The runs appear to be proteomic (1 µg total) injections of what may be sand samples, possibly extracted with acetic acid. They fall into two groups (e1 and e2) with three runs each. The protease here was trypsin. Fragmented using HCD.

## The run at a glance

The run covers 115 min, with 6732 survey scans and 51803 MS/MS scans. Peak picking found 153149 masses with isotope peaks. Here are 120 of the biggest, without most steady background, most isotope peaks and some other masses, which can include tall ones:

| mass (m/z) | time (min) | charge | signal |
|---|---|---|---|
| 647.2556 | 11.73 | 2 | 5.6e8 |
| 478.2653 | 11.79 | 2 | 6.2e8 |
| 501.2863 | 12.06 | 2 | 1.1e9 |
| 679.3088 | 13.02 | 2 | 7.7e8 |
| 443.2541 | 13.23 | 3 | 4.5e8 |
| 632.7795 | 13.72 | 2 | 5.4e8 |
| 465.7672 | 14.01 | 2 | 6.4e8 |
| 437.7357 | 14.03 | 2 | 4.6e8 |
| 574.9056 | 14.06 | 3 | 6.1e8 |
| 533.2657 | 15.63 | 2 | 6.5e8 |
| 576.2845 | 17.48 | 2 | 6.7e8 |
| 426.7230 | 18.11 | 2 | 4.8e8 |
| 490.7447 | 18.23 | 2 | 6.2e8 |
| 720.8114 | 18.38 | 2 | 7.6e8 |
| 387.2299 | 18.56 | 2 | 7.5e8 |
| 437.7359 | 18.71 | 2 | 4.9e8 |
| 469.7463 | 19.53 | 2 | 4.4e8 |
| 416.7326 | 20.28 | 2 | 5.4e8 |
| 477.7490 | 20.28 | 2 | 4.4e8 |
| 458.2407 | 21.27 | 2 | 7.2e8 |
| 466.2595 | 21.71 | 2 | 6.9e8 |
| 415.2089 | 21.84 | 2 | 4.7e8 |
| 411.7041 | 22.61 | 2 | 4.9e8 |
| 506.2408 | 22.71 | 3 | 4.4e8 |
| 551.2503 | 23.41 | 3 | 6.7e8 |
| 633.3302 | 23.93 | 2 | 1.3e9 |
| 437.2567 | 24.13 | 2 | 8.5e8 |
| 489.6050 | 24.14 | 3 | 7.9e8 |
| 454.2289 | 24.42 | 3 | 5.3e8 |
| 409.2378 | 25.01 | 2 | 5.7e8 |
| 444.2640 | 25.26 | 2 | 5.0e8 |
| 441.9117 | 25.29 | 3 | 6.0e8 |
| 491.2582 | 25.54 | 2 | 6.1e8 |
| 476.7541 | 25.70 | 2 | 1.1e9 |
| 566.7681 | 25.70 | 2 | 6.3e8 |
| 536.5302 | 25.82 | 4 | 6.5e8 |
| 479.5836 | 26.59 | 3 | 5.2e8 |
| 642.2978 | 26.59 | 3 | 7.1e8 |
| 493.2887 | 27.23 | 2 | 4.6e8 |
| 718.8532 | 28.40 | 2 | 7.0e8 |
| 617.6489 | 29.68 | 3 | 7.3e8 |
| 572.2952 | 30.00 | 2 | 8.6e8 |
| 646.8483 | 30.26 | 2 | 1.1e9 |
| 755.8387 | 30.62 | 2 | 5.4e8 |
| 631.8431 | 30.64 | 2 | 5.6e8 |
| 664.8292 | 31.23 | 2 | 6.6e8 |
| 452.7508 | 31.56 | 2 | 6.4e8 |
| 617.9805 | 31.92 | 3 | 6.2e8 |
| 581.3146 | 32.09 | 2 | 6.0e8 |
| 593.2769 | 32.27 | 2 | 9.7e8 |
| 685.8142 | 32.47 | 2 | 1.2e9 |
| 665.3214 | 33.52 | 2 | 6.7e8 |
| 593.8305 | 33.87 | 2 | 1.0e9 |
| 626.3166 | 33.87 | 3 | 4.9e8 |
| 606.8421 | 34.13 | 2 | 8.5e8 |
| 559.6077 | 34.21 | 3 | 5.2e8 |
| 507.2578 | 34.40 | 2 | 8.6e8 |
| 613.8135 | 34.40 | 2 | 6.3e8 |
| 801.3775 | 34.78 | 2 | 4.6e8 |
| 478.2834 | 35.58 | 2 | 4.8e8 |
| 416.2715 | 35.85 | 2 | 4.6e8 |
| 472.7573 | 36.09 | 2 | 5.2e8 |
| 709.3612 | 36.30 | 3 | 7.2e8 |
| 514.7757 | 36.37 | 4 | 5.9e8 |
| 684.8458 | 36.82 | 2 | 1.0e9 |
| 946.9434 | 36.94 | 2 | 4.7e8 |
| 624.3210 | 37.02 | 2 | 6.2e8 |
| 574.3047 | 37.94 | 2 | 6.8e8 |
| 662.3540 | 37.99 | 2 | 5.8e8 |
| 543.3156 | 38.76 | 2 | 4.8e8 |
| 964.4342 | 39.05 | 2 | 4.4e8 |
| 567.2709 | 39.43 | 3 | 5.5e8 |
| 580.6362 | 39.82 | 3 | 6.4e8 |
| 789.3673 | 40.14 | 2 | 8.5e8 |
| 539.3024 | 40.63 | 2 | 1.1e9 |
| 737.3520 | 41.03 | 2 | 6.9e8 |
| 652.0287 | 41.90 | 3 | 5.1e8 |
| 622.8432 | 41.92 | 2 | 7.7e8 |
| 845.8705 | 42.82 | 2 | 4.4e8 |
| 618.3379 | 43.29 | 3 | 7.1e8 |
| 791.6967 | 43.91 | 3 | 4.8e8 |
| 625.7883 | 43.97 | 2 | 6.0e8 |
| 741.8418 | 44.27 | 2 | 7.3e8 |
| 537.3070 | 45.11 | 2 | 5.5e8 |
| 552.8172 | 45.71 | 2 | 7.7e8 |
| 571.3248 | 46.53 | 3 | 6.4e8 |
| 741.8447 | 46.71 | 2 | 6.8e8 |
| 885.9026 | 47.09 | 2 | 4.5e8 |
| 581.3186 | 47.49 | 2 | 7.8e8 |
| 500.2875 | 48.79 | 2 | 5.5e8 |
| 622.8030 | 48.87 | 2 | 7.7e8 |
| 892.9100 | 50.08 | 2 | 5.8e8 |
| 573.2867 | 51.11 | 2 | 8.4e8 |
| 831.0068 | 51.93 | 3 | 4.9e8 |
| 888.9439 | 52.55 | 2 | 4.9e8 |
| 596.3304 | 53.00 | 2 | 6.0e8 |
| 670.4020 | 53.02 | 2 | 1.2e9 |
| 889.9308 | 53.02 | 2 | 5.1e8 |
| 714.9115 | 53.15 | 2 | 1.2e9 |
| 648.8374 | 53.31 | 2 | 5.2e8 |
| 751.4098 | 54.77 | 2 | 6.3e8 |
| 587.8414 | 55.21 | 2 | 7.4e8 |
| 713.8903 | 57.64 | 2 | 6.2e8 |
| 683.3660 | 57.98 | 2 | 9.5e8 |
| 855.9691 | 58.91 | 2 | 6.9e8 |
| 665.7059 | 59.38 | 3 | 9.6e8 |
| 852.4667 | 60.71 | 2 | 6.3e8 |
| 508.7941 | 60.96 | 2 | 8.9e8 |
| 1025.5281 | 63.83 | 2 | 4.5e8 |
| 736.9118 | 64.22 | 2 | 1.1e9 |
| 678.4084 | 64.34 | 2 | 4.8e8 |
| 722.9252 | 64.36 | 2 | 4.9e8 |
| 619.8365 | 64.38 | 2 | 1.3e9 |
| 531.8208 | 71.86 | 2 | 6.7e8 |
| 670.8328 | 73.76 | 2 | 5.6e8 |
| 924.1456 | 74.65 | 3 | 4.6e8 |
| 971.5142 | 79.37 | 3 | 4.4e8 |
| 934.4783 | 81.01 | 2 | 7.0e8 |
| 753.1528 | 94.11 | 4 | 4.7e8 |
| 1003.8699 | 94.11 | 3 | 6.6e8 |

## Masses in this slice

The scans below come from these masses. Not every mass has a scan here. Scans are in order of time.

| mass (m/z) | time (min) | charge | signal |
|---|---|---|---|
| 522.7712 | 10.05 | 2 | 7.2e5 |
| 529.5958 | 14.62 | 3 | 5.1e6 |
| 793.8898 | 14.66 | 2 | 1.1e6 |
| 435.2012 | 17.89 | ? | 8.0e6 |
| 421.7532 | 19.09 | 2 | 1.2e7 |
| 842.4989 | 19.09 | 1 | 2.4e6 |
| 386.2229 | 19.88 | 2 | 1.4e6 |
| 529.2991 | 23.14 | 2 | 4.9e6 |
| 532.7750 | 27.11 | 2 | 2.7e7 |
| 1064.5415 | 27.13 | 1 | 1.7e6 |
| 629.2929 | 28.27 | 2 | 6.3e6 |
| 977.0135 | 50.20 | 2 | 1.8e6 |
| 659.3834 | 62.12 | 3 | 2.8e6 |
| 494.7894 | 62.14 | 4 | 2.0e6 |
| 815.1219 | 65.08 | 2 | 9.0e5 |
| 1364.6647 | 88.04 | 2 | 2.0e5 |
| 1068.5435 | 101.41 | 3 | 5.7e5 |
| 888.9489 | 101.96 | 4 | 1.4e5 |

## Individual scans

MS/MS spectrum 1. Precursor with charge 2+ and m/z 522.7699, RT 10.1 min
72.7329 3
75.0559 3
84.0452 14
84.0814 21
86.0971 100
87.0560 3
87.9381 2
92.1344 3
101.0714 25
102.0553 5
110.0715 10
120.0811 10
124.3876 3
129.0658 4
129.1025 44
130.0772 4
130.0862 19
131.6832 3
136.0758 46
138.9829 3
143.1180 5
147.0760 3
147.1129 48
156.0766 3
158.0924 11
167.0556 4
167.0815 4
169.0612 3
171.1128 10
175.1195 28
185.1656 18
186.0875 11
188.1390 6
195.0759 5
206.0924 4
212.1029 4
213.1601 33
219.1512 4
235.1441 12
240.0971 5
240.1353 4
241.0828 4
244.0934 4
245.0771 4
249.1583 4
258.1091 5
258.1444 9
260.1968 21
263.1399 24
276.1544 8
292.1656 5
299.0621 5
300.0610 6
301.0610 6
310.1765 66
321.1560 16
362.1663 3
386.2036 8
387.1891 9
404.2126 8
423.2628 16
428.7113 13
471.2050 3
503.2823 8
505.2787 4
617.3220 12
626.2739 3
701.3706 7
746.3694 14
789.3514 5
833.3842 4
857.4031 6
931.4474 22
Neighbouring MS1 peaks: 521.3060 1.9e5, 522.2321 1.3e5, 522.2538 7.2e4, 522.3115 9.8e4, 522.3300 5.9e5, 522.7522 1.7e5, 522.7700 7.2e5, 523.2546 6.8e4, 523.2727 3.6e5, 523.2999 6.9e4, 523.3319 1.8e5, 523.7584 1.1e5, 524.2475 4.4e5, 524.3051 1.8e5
Peptide call: LGQENVQEK (confidence 99%)
Annotation: 84.05: imm(E-H2O), 84.08: imm(K-NH3), 86.10: imm(L/I), 87.06: imm(N), 101.07: imm(Q), 102.06: imm(E), 129.10: y1-H2O, 130.09: y1-NH3, 143.12: a2, 147.11: y1, 171.11: b2, 258.14: y2-H2O, 276.15: y2, 386.20: y3-H2O, 387.19: y3-NH3, 404.21: y3, 428.71: y7-H2O++, 503.28: y4, 617.32: y5, 746.37: y6, 857.40: y7-NH3, 931.45: y8

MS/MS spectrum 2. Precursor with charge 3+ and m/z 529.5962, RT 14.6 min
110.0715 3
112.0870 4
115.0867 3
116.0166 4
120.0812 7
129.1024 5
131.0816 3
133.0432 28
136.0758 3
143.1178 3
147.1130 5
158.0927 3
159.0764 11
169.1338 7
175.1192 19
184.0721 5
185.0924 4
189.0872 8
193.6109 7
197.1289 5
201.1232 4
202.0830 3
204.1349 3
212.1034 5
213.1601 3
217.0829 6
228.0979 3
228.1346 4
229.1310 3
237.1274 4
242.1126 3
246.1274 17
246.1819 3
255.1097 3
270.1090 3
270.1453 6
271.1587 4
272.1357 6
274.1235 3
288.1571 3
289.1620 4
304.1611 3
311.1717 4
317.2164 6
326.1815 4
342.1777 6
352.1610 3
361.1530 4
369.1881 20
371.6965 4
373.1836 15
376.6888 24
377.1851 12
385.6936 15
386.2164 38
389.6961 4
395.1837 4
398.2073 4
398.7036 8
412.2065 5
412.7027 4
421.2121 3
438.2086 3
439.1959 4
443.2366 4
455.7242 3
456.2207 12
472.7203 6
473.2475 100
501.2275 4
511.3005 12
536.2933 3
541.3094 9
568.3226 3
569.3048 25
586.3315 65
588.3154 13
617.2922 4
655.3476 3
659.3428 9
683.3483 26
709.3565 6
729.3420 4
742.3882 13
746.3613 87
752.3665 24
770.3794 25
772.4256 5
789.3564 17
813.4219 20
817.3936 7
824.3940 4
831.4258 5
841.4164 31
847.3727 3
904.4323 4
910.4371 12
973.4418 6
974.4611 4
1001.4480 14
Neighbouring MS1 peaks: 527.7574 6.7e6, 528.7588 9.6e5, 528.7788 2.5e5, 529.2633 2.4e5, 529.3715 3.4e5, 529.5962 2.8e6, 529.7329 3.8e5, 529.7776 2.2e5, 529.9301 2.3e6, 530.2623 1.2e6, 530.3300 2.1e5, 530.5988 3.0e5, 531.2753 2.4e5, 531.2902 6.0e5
Peptide call: SERPVNSAC(cam)ISPNR (confidence 99%)
Annotation: 112.09: imm(R-NH3), 131.08: internal SA-CO, 133.04: imm(C(cam)), 158.09: y1-NH3, 159.08: internal SA, 169.13: internal PV-CO, 175.12: y1, 184.07: internal NS-H2O, 185.09: internal SP, 189.09: a2, 193.61: y3++, 197.13: internal PV, 201.12: internal IS, 202.08: internal NS, 212.10: internal PN, 217.08: b2, 237.13: y4++, 246.13: internal C(cam)I-CO, 272.14: y2-NH3, 274.12: internal C(cam)I, 289.16: y2, 311.17: internal PVN, 342.18: b6++, 361.15: internal C(cam)IS, 369.19: y3-NH3, 373.18: b3, 376.69: b7-H2O++, 385.69: b7++, 386.22: y3, 412.21: b8-H2O++, 412.70: b8-NH3++, 421.21: b8++, 456.22: y4-NH3, 473.25: y4, 501.23: b9++, 541.31: a5, 568.32: y5-H2O, 569.30: b5, 586.33: y5, 683.35: b6, 729.34: y6-NH3, 742.39: a7, 746.36: y6, 752.37: b7-H2O, 770.38: b7, 813.42: a8, 817.39: y7, 824.39: b8-NH3, 841.42: b8, 904.43: y8, 1001.45: b9

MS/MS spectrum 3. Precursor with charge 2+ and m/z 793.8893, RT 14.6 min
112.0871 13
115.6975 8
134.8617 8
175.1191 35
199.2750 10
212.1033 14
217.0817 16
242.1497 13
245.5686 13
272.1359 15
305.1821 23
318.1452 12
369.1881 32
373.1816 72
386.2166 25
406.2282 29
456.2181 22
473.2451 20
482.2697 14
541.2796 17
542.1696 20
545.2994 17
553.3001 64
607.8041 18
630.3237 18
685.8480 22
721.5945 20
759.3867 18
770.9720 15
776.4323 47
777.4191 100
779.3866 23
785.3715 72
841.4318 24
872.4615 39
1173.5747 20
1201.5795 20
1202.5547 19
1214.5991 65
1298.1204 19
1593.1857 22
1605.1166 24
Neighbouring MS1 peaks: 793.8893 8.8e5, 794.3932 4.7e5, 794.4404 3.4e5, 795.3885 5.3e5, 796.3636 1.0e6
Same neutral mass as scan 2, at another charge and at about the same time. Recurring here: scan 2's b2, b3, b8, y1, y3 and y4.
Peptide call: SERPVNSAC(cam)ISPNR (confidence 90%)
Annotation: 112.09: imm(R-NH3), 175.12: y1, 212.10: internal PN, 217.08: b2, 272.14: y2-NH3, 369.19: y3-NH3, 373.18: b3, 386.22: y3, 456.22: y4-NH3, 473.25: y4, 482.27: internal ERPV, 607.80: y11++, 685.85: y12++, 785.37: parent-NH3++, 841.43: b8, 1173.57: a11, 1201.58: b11, 1214.60: y11

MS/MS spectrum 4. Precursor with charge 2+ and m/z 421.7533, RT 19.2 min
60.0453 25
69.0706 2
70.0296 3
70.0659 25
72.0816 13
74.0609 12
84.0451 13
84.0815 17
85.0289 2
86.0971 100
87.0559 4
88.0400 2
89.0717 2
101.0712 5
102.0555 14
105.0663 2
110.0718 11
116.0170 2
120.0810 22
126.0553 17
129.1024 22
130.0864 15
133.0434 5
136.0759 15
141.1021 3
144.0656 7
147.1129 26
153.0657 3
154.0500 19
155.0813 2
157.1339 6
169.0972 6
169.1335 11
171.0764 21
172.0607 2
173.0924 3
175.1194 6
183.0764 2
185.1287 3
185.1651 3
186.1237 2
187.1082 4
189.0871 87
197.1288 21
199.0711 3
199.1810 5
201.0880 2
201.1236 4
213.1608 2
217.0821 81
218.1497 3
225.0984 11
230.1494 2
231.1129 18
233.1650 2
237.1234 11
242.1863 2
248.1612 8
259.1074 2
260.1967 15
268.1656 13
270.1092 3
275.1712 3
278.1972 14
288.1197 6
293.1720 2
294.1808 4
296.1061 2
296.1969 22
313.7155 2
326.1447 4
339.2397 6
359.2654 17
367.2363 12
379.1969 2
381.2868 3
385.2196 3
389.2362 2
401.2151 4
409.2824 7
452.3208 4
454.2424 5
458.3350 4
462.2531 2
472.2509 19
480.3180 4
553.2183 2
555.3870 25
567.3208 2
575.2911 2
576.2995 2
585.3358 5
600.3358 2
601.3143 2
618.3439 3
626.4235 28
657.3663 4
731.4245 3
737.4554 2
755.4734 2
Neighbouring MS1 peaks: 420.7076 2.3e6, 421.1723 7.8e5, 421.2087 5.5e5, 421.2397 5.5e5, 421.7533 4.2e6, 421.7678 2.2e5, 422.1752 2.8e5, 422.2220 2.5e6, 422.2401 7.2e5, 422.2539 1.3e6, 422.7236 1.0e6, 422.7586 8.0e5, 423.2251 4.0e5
Peptide call: SEAPVVLK (confidence 99%)
Annotation: 60.05: a1, 70.07: imm(P), 72.08: imm(V), 84.05: imm(E-H2O), 84.08: imm(K-NH3), 86.10: imm(L/I), 102.06: imm(E), 129.10: y1-H2O, 130.09: y1-NH3, 141.10: internal AP-CO, 147.11: y1, 169.10: internal AP, 169.13: internal PV-CO, 173.09: internal EA-CO, 183.08: internal EA-H2O, 185.17: internal VL-CO, 189.09: a2, 197.13: internal PV, 199.07: b2-H2O, 201.09: internal EA, 213.16: internal VL, 217.08: b2, 242.19: y2-H2O, 260.20: y2, 268.17: internal APV, 270.11: b3-H2O, 278.20: y5++, 288.12: b3, 296.20: internal PVV, 313.72: y6++, 359.27: y3, 367.24: internal APVV, 409.28: internal PVVL, 458.34: y4, 555.39: y5, 626.42: y6, 737.46: y7-H2O, 755.47: y7

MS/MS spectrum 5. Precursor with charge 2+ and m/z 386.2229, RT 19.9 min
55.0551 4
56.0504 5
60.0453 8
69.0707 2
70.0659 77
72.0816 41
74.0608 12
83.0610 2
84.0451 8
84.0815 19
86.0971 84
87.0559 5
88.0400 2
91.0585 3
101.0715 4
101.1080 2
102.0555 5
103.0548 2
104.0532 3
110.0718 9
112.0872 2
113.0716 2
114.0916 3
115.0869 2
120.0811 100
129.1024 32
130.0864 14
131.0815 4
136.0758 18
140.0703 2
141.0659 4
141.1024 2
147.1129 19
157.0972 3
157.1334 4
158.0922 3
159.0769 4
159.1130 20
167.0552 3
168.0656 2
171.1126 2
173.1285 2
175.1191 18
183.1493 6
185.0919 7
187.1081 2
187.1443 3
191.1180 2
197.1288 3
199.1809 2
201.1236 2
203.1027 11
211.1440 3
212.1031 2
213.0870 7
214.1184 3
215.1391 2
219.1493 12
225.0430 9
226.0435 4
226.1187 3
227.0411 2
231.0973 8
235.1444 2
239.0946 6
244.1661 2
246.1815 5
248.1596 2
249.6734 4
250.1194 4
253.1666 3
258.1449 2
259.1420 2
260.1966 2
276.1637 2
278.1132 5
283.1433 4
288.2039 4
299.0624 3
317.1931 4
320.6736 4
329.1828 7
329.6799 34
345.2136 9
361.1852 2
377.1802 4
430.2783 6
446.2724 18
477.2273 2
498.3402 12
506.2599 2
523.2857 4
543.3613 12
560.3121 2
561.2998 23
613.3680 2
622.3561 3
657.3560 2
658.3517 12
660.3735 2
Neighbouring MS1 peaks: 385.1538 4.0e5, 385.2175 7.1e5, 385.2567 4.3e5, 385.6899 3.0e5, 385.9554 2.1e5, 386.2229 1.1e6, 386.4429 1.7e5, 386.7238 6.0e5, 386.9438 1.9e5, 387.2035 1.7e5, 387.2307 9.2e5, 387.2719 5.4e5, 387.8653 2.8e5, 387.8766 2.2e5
Peptide call: LPDGITR (confidence 90%); else LPDGLTR (confidence 5%)
Annotation (best match): 70.07: imm(P), 74.06: imm(T), 86.10: imm(L/I), 88.04: imm(D), 112.09: imm(R-NH3), 158.09: y1-NH3, 175.12: y1, 183.15: a2, 211.14: b2, 259.14: y2-NH3, 276.16: y2, 320.67: y6-H2O++, 329.68: y6++, 446.27: y4, 561.30: y5, 658.35: y6

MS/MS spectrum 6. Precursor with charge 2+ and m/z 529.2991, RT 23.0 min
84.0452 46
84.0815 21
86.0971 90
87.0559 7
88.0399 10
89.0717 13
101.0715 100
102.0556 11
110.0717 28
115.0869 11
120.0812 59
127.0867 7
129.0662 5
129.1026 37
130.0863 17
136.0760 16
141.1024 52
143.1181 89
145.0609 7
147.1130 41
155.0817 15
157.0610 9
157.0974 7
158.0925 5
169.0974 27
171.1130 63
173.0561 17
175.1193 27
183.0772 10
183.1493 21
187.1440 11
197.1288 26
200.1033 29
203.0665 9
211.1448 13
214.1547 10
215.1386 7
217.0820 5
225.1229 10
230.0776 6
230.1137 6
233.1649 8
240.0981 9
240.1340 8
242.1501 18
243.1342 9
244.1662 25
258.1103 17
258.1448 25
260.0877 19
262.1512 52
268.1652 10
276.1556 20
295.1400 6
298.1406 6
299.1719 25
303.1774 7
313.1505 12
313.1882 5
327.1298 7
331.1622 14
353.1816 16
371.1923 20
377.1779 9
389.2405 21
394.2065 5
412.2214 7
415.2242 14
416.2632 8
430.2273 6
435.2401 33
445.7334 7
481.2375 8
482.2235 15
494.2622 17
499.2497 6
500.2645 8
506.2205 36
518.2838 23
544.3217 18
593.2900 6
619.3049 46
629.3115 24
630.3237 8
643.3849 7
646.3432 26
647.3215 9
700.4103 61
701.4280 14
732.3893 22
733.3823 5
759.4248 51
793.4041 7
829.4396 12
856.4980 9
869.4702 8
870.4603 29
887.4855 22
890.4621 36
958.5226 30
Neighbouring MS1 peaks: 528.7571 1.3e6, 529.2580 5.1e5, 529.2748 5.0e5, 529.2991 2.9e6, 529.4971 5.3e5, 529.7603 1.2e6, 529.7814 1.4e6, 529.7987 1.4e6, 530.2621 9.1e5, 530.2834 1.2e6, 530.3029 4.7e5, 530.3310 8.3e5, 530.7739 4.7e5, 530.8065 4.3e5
Peptide call: VAQLQEIEK (confidence 99%)
Annotation: 84.05: imm(E-H2O), 84.08: imm(K-NH3), 86.10: imm(L/I), 101.07: imm(Q), 102.06: imm(E), 129.10: y1-H2O, 130.09: y1-NH3, 143.12: a2, 147.11: y1, 171.11: b2, 258.14: y2-H2O, 276.16: y2, 299.17: b3, 313.19: internal AQL, 353.18: internal LQE-H2O, 371.19: internal LQE, 389.24: y3, 435.24: y7-H2O++, 499.25: internal QLQE, 518.28: y4, 629.31: y5-NH3, 646.34: y5, 759.42: y6, 869.47: y7-H2O, 870.46: y7-NH3, 887.49: y7, 958.52: y8

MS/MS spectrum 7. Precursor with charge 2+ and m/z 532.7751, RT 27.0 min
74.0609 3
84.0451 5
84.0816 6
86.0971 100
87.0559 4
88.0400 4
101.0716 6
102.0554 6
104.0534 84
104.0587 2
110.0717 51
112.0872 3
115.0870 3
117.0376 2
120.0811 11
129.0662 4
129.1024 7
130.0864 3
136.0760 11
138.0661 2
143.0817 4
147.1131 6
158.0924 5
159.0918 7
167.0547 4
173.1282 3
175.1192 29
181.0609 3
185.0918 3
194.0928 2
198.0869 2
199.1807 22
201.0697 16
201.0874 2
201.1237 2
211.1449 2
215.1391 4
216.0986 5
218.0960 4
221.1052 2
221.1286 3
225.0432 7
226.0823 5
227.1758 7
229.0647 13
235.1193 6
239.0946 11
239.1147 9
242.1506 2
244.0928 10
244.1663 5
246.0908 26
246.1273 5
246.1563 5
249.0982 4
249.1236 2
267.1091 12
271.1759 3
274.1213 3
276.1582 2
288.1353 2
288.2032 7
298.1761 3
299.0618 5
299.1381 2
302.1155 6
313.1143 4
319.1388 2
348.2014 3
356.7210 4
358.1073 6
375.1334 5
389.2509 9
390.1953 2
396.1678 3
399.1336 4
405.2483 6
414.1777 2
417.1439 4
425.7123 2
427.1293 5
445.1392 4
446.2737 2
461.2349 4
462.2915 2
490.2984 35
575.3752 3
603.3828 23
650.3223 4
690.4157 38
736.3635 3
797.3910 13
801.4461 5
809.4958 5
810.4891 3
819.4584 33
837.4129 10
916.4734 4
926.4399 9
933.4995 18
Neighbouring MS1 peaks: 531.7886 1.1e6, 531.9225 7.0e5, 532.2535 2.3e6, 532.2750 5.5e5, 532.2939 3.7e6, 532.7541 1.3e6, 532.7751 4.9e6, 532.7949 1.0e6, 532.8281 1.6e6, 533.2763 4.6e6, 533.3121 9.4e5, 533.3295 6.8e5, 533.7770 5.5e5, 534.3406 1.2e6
Peptide call: MNESITTLR (confidence 99%)
Annotation: 74.06: imm(T), 84.05: imm(E-H2O), 86.10: imm(L/I), 87.06: imm(N), 102.06: imm(E), 104.05: imm(M), 112.09: imm(R-NH3), 158.09: y1-NH3, 173.13: internal SI-CO, 175.12: y1, 201.12: internal SI, 215.14: internal IT, 216.10: internal NE-CO, 218.10: a2, 226.08: internal NE-H2O, 229.06: b2-NH3, 244.09: internal NE, 246.09: b2, 271.18: y2-NH3, 288.20: y2, 358.11: b3-NH3, 375.13: b3, 389.25: y3, 445.14: b4-NH3, 490.30: y4, 603.38: y5, 690.42: y6, 801.45: y7-H2O, 819.46: y7, 916.47: y8-NH3, 933.50: y8

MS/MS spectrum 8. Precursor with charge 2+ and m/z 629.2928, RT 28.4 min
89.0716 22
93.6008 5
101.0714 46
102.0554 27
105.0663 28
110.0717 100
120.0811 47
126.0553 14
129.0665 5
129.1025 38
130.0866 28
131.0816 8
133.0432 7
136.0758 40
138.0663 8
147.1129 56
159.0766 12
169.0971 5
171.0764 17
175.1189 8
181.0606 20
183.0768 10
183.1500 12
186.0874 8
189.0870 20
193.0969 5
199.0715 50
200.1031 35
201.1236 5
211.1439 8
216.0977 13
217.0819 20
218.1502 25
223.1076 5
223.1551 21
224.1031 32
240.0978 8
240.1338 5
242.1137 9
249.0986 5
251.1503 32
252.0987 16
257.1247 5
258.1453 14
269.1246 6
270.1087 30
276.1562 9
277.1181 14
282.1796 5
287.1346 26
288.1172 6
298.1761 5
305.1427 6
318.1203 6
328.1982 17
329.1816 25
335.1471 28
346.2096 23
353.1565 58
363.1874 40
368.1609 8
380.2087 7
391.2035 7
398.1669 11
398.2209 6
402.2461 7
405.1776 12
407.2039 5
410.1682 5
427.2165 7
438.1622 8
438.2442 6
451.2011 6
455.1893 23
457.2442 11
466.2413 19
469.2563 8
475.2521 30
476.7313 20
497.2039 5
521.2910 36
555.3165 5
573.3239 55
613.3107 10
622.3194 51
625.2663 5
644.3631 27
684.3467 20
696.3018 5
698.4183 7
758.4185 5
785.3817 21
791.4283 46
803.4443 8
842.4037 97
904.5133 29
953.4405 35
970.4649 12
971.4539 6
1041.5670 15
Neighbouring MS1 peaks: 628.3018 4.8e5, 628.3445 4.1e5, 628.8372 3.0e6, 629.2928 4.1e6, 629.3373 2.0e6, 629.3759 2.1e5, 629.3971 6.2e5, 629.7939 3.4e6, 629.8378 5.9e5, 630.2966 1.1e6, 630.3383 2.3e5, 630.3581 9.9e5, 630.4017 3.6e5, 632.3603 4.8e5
Peptide call: ESAQGYFEQAK (confidence 99%)
Annotation: 101.07: imm(Q), 102.06: a1, 120.08: imm(F), 129.10: y1-H2O, 130.09: y1-NH3, 136.08: imm(Y), 147.11: y1, 189.09: a2, 199.07: b2-H2O, 201.12: y2-NH3, 217.08: b2, 218.15: y2, 257.12: internal AQG, 269.12: internal SAQ-H2O, 270.11: b3-H2O, 287.13: internal SAQ, 288.12: b3, 328.20: y3-H2O, 329.18: y3-NH3, 346.21: y3, 368.16: internal GYF, 398.17: b4-H2O, 405.18: internal FEQ, 455.19: b5-H2O, 457.24: y4-H2O, 475.25: y4, 476.73: y8-H2O++, 497.20: internal GYFE, 622.32: y5, 785.38: y6, 842.40: y7, 953.44: y8-NH3, 970.46: y8
Probable co-eluting peptide: SQHLFAPISEK, charge 2, m/z 628.84; its peaks: 216.10: b2, 276.16: y2, 353.16: b3, 363.19: y3, 466.24: b4, 573.32: y5, 613.31: b5, 644.36: y6, 684.35: b6, 791.43: y7, 904.51: y8, 1041.57: y9

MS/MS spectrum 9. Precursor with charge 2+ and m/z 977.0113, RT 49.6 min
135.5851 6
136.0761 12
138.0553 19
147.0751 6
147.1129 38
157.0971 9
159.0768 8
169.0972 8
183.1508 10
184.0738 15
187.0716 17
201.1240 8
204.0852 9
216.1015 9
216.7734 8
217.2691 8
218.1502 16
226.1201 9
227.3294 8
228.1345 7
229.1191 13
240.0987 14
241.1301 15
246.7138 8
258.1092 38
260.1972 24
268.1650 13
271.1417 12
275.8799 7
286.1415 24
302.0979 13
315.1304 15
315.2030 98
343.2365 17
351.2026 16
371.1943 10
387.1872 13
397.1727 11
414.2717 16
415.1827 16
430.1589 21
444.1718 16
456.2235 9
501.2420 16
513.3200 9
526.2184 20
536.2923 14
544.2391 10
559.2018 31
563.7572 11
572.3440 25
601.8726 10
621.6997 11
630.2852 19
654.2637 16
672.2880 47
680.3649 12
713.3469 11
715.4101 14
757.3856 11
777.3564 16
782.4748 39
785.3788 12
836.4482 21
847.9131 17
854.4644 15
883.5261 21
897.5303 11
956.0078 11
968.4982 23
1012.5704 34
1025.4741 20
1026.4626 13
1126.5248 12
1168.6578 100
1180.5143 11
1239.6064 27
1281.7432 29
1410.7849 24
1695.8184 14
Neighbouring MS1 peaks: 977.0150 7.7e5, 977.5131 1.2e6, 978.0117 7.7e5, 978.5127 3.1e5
Peptide call: LDGEQEIGVETPIGTVPAK (confidence 99%)
Annotation: 147.11: y1, 157.10: internal GV, 159.08: internal GT, 169.10: internal PA, 187.07: internal GE, 201.12: a2, 218.15: y2, 229.12: b2, 240.10: internal EQ-H2O, 258.11: internal EQ, 268.17: internal PIG, 286.14: b3, 302.10: internal DGE, 315.13: internal GEQ, 315.20: y3, 371.19: internal QEI, 387.19: a4, 397.17: b4-H2O, 414.27: y4, 415.18: b4, 430.16: internal DGEQ, 444.17: internal GEQE, 526.22: b5-NH3, 572.34: y6, 672.29: b6, 782.47: y8, 883.53: y9, 968.50: parent-NH3++, 1012.57: y10, 1168.66: y12, 1281.74: y13, 1410.78: y14

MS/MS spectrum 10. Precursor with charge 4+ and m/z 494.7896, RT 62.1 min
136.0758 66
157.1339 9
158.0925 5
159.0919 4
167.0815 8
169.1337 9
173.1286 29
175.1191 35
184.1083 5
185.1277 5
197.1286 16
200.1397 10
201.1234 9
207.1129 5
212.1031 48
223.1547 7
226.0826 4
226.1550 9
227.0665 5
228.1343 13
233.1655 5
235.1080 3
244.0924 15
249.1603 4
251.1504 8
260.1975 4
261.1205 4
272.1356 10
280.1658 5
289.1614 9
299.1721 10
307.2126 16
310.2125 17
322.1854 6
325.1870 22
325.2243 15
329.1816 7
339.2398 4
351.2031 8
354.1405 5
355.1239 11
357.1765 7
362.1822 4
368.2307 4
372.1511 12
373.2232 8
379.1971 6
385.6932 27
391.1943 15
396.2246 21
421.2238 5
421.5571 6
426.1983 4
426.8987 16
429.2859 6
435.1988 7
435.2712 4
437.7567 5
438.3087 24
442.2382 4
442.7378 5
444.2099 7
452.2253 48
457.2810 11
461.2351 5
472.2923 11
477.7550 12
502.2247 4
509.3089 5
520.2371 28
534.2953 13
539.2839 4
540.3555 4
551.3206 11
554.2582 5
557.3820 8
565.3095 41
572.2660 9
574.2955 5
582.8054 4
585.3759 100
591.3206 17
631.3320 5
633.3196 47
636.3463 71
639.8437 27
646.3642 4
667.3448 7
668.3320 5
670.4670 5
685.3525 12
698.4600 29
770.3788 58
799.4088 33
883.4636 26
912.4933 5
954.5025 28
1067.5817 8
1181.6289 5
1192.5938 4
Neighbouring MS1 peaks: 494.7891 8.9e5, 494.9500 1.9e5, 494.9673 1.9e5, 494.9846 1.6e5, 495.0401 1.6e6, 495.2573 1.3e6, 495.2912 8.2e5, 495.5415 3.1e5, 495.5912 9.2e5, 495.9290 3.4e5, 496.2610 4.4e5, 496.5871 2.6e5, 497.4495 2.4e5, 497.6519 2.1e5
Peptide call: KPVLFIPNLAIHLETDR (confidence 99%)
Annotation: 157.13: internal LA-CO, 158.09: y1-NH3, 169.13: internal PV-CO, 175.12: y1, 184.11: internal PN-CO, 185.13: internal LA, 197.13: internal PV, 200.14: internal NL-CO, 212.10: internal PN, 223.15: internal IH-CO, 226.16: b2, 228.13: internal NL, 251.15: internal IH, 272.14: y2-H2O, 299.17: internal NLA, 307.21: b3-H2O, 310.21: internal PVL, 322.19: internal AIH, 325.19: internal IPN, 325.22: b3, 385.69: y6++, 391.19: y3, 396.22: internal PNLA, 426.90: y11+++, 435.27: internal LAIH, 438.31: b4, 442.24: y7++, 457.28: internal PVLF, 477.76: y8++, 502.22: y4-H2O, 509.31: internal PNLAI, 520.24: y4, 534.30: y9++, 557.38: a5, 582.81: y10-NH3++, 585.38: b5, 591.32: y10++, 631.33: y11-NH3++, 633.32: y5, 639.84: y11++, 646.36: internal PNLAIH, 670.47: a6, 698.46: b6, 770.38: y6, 883.46: y7, 954.50: y8, 1067.58: y9, 1181.63: y10

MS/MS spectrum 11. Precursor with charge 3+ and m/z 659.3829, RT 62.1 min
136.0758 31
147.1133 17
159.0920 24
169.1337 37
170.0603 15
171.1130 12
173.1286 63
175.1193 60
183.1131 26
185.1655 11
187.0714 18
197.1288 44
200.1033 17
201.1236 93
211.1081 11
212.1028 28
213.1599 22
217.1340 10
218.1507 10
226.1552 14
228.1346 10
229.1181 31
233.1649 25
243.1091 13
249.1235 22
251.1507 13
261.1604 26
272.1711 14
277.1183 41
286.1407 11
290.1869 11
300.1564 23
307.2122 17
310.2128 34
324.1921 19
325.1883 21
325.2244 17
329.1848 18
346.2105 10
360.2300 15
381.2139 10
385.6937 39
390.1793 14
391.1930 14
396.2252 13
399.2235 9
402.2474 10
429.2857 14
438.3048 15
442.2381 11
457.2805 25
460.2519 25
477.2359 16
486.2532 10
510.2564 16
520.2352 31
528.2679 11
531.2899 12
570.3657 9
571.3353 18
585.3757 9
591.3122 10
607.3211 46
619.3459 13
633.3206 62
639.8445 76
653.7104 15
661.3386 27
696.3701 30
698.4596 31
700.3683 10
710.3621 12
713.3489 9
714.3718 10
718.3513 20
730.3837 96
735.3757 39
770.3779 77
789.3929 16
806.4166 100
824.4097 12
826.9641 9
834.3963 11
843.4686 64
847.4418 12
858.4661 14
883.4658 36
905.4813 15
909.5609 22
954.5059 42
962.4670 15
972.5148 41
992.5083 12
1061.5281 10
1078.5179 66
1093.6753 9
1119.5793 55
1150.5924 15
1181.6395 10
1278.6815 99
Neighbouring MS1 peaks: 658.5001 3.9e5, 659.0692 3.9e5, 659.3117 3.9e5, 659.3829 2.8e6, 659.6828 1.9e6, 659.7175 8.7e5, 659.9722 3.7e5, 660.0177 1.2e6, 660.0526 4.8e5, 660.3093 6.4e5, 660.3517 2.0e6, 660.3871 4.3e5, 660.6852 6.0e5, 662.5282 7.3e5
Same neutral mass as scan 10, at another charge and at about the same time. Shared peaks include scan 10's y6, y6++, y7, y7++, y8, y10, y10++ and y11++.
Peptide call: KPVLFIPNLAIHLETDR (confidence 99%)
Annotation: 175.12: y1, 226.16: b2, 307.21: b3-H2O, 310.21: internal PVL, 325.19: internal IPN, 325.22: b3, 360.23: internal VLF, 385.69: y6++, 391.19: y3, 396.23: internal PNLA, 438.30: b4, 442.24: y7++, 457.28: internal PVLF, 520.24: y4, 570.37: internal PVLFI, 585.38: b5, 591.31: y10++, 633.32: y5, 639.84: y11++, 653.71: parent-NH3+++, 698.46: b6, 770.38: y6, 883.47: y7, 909.56: b8, 954.51: y8, 1093.68: b10, 1181.64: y10, 1278.68: y11
Probable co-eluting peptide: EVLGEVSLASSVAQFNQAK, charge 3, m/z 659.68; its peaks: 147.11: y1, 218.15: y2, 229.12: b2, 346.21: y3, 399.22: b4, 460.25: y4, 528.27: b5, 607.32: y5, 714.37: b7, 735.38: y6, 806.42: y7, 905.48: y8, 1150.59: y11

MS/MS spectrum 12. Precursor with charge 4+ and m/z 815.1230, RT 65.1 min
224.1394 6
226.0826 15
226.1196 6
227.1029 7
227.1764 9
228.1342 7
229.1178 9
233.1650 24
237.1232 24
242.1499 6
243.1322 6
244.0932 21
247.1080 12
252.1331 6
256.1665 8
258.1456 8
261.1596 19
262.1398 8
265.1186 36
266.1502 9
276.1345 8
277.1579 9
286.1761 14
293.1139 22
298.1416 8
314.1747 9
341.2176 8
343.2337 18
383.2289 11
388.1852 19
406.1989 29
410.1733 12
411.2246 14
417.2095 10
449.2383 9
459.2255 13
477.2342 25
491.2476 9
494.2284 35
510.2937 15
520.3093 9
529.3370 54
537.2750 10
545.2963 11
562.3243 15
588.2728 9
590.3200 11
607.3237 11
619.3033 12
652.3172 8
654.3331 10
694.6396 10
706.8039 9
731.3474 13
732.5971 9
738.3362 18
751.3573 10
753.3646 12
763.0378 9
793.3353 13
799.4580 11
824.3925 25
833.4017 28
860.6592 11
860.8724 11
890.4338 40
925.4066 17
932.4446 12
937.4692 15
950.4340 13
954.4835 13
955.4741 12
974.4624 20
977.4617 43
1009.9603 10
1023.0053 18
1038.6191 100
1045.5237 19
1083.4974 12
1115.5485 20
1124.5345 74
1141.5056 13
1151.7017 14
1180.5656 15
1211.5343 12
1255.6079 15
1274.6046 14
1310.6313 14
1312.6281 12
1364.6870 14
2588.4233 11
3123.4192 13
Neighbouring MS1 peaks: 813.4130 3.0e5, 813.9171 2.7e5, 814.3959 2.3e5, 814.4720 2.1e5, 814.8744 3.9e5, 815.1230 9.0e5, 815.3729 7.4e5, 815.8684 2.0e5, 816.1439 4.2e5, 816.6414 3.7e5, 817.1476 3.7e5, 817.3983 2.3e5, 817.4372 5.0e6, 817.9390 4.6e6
Peptide call: YTGSSSNLHIWNDMNEPSVFSGPEITMDK as its M+1 isotope (confidence 90%)
Annotation: 237.12: a2, 247.11: b2-H2O, 262.14: y2, 265.12: b2, 417.21: y7++, 494.23: y4, 607.32: y5, 738.34: b13++, 793.34: b8-NH3, 833.40: y7, 860.87: b15++, 890.43: y8, 925.41: b16++, 977.46: y9, 1124.53: y10, 1310.63: y12

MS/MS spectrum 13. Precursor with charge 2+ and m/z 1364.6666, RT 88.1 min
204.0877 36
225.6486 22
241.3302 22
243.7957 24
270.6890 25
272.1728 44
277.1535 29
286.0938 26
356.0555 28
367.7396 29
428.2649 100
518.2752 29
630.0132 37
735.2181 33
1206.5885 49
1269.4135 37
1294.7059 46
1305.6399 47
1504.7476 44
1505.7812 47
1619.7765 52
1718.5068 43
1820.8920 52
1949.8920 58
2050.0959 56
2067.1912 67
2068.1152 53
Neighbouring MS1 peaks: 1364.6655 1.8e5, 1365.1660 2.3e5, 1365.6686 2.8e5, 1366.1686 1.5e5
Peptide call: LYEQFVESIDAIDNGISQYDGVPR (confidence 60%); else other (confidence 40%)
Annotation: 272.17: y2, 277.15: b2, 428.26: y4, 1504.75: y14, 1619.78: y15

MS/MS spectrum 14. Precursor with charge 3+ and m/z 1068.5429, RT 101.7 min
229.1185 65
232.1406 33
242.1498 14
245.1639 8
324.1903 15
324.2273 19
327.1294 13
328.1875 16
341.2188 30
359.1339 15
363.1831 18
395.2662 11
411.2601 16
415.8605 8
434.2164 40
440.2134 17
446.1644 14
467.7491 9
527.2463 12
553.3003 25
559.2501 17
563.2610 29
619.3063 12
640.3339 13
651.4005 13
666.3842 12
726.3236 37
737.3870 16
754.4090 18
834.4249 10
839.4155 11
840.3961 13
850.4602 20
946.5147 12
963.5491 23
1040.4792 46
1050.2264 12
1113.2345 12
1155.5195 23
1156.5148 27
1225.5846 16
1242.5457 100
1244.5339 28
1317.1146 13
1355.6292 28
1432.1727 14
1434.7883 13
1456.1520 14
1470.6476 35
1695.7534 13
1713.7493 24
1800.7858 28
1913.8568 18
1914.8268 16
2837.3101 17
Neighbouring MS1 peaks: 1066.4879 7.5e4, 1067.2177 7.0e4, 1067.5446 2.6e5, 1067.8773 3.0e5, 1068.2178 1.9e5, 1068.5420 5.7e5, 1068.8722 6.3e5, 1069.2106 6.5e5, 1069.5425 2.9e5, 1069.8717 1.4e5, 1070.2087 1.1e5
Peptide call: DIVPILSPNDLIISGWDISDSNLYEAMGR (confidence 99%)
Annotation: 229.12: b2, 232.14: y2, 324.23: internal PIL, 327.13: internal PND, 328.19: b3, 359.13: internal GWD, 363.18: y3, 411.26: internal PILS, 434.22: y4, 440.21: internal PNDL, 446.16: internal SGWD, 553.30: internal PNDLI, 563.26: y5, 651.40: b6, 666.38: internal PNDLII, 726.32: y6, 839.42: y7, 1040.48: y9, 1155.52: y10, 1156.51: y10 isotope, 1242.55: y11, 1355.63: y12, 1470.65: y13, 1695.75: y15-H2O, 1713.75: y15, 1800.79: y16, 1913.86: y17

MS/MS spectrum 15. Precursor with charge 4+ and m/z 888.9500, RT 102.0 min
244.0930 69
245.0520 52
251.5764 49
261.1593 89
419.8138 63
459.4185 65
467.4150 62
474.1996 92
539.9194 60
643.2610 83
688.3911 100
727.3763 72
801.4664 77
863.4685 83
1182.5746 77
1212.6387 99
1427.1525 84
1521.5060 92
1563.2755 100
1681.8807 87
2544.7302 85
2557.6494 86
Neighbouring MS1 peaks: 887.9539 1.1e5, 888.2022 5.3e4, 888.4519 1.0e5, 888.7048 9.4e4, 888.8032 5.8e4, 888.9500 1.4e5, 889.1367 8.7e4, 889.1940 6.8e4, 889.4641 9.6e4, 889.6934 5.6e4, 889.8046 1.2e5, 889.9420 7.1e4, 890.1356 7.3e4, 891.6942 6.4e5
Peptide call: no peptide assigned

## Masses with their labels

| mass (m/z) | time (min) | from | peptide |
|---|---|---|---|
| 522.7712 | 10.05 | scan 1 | LGQENVQEK |
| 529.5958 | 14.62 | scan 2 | SERPVNSAC(cam)ISPNR |
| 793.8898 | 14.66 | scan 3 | SERPVNSAC(cam)ISPNR |
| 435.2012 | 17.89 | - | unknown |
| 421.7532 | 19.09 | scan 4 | SEAPVVLK |
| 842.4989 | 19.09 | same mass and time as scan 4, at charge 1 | SEAPVVLK |
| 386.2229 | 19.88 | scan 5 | LPDGITR |
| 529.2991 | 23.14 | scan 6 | VAQLQEIEK |
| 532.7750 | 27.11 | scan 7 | MNESITTLR |
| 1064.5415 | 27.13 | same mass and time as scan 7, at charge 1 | MNESITTLR |
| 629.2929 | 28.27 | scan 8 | ESAQGYFEQAK |
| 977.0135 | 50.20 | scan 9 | LDGEQEIGVETPIGTVPAK |
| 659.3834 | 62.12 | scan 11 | KPVLFIPNLAIHLETDR |
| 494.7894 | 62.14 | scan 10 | KPVLFIPNLAIHLETDR |
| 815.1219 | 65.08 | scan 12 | YTGSSSNLHIWNDMNEPSVFSGPEITMDK as its M+1 isotope |
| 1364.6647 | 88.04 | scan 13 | LYEQFVESIDAIDNGISQYDGVPR (uncertain) |
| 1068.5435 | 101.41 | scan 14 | DIVPILSPNDLIISGWDISDSNLYEAMGR |
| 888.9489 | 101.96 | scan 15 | unknown |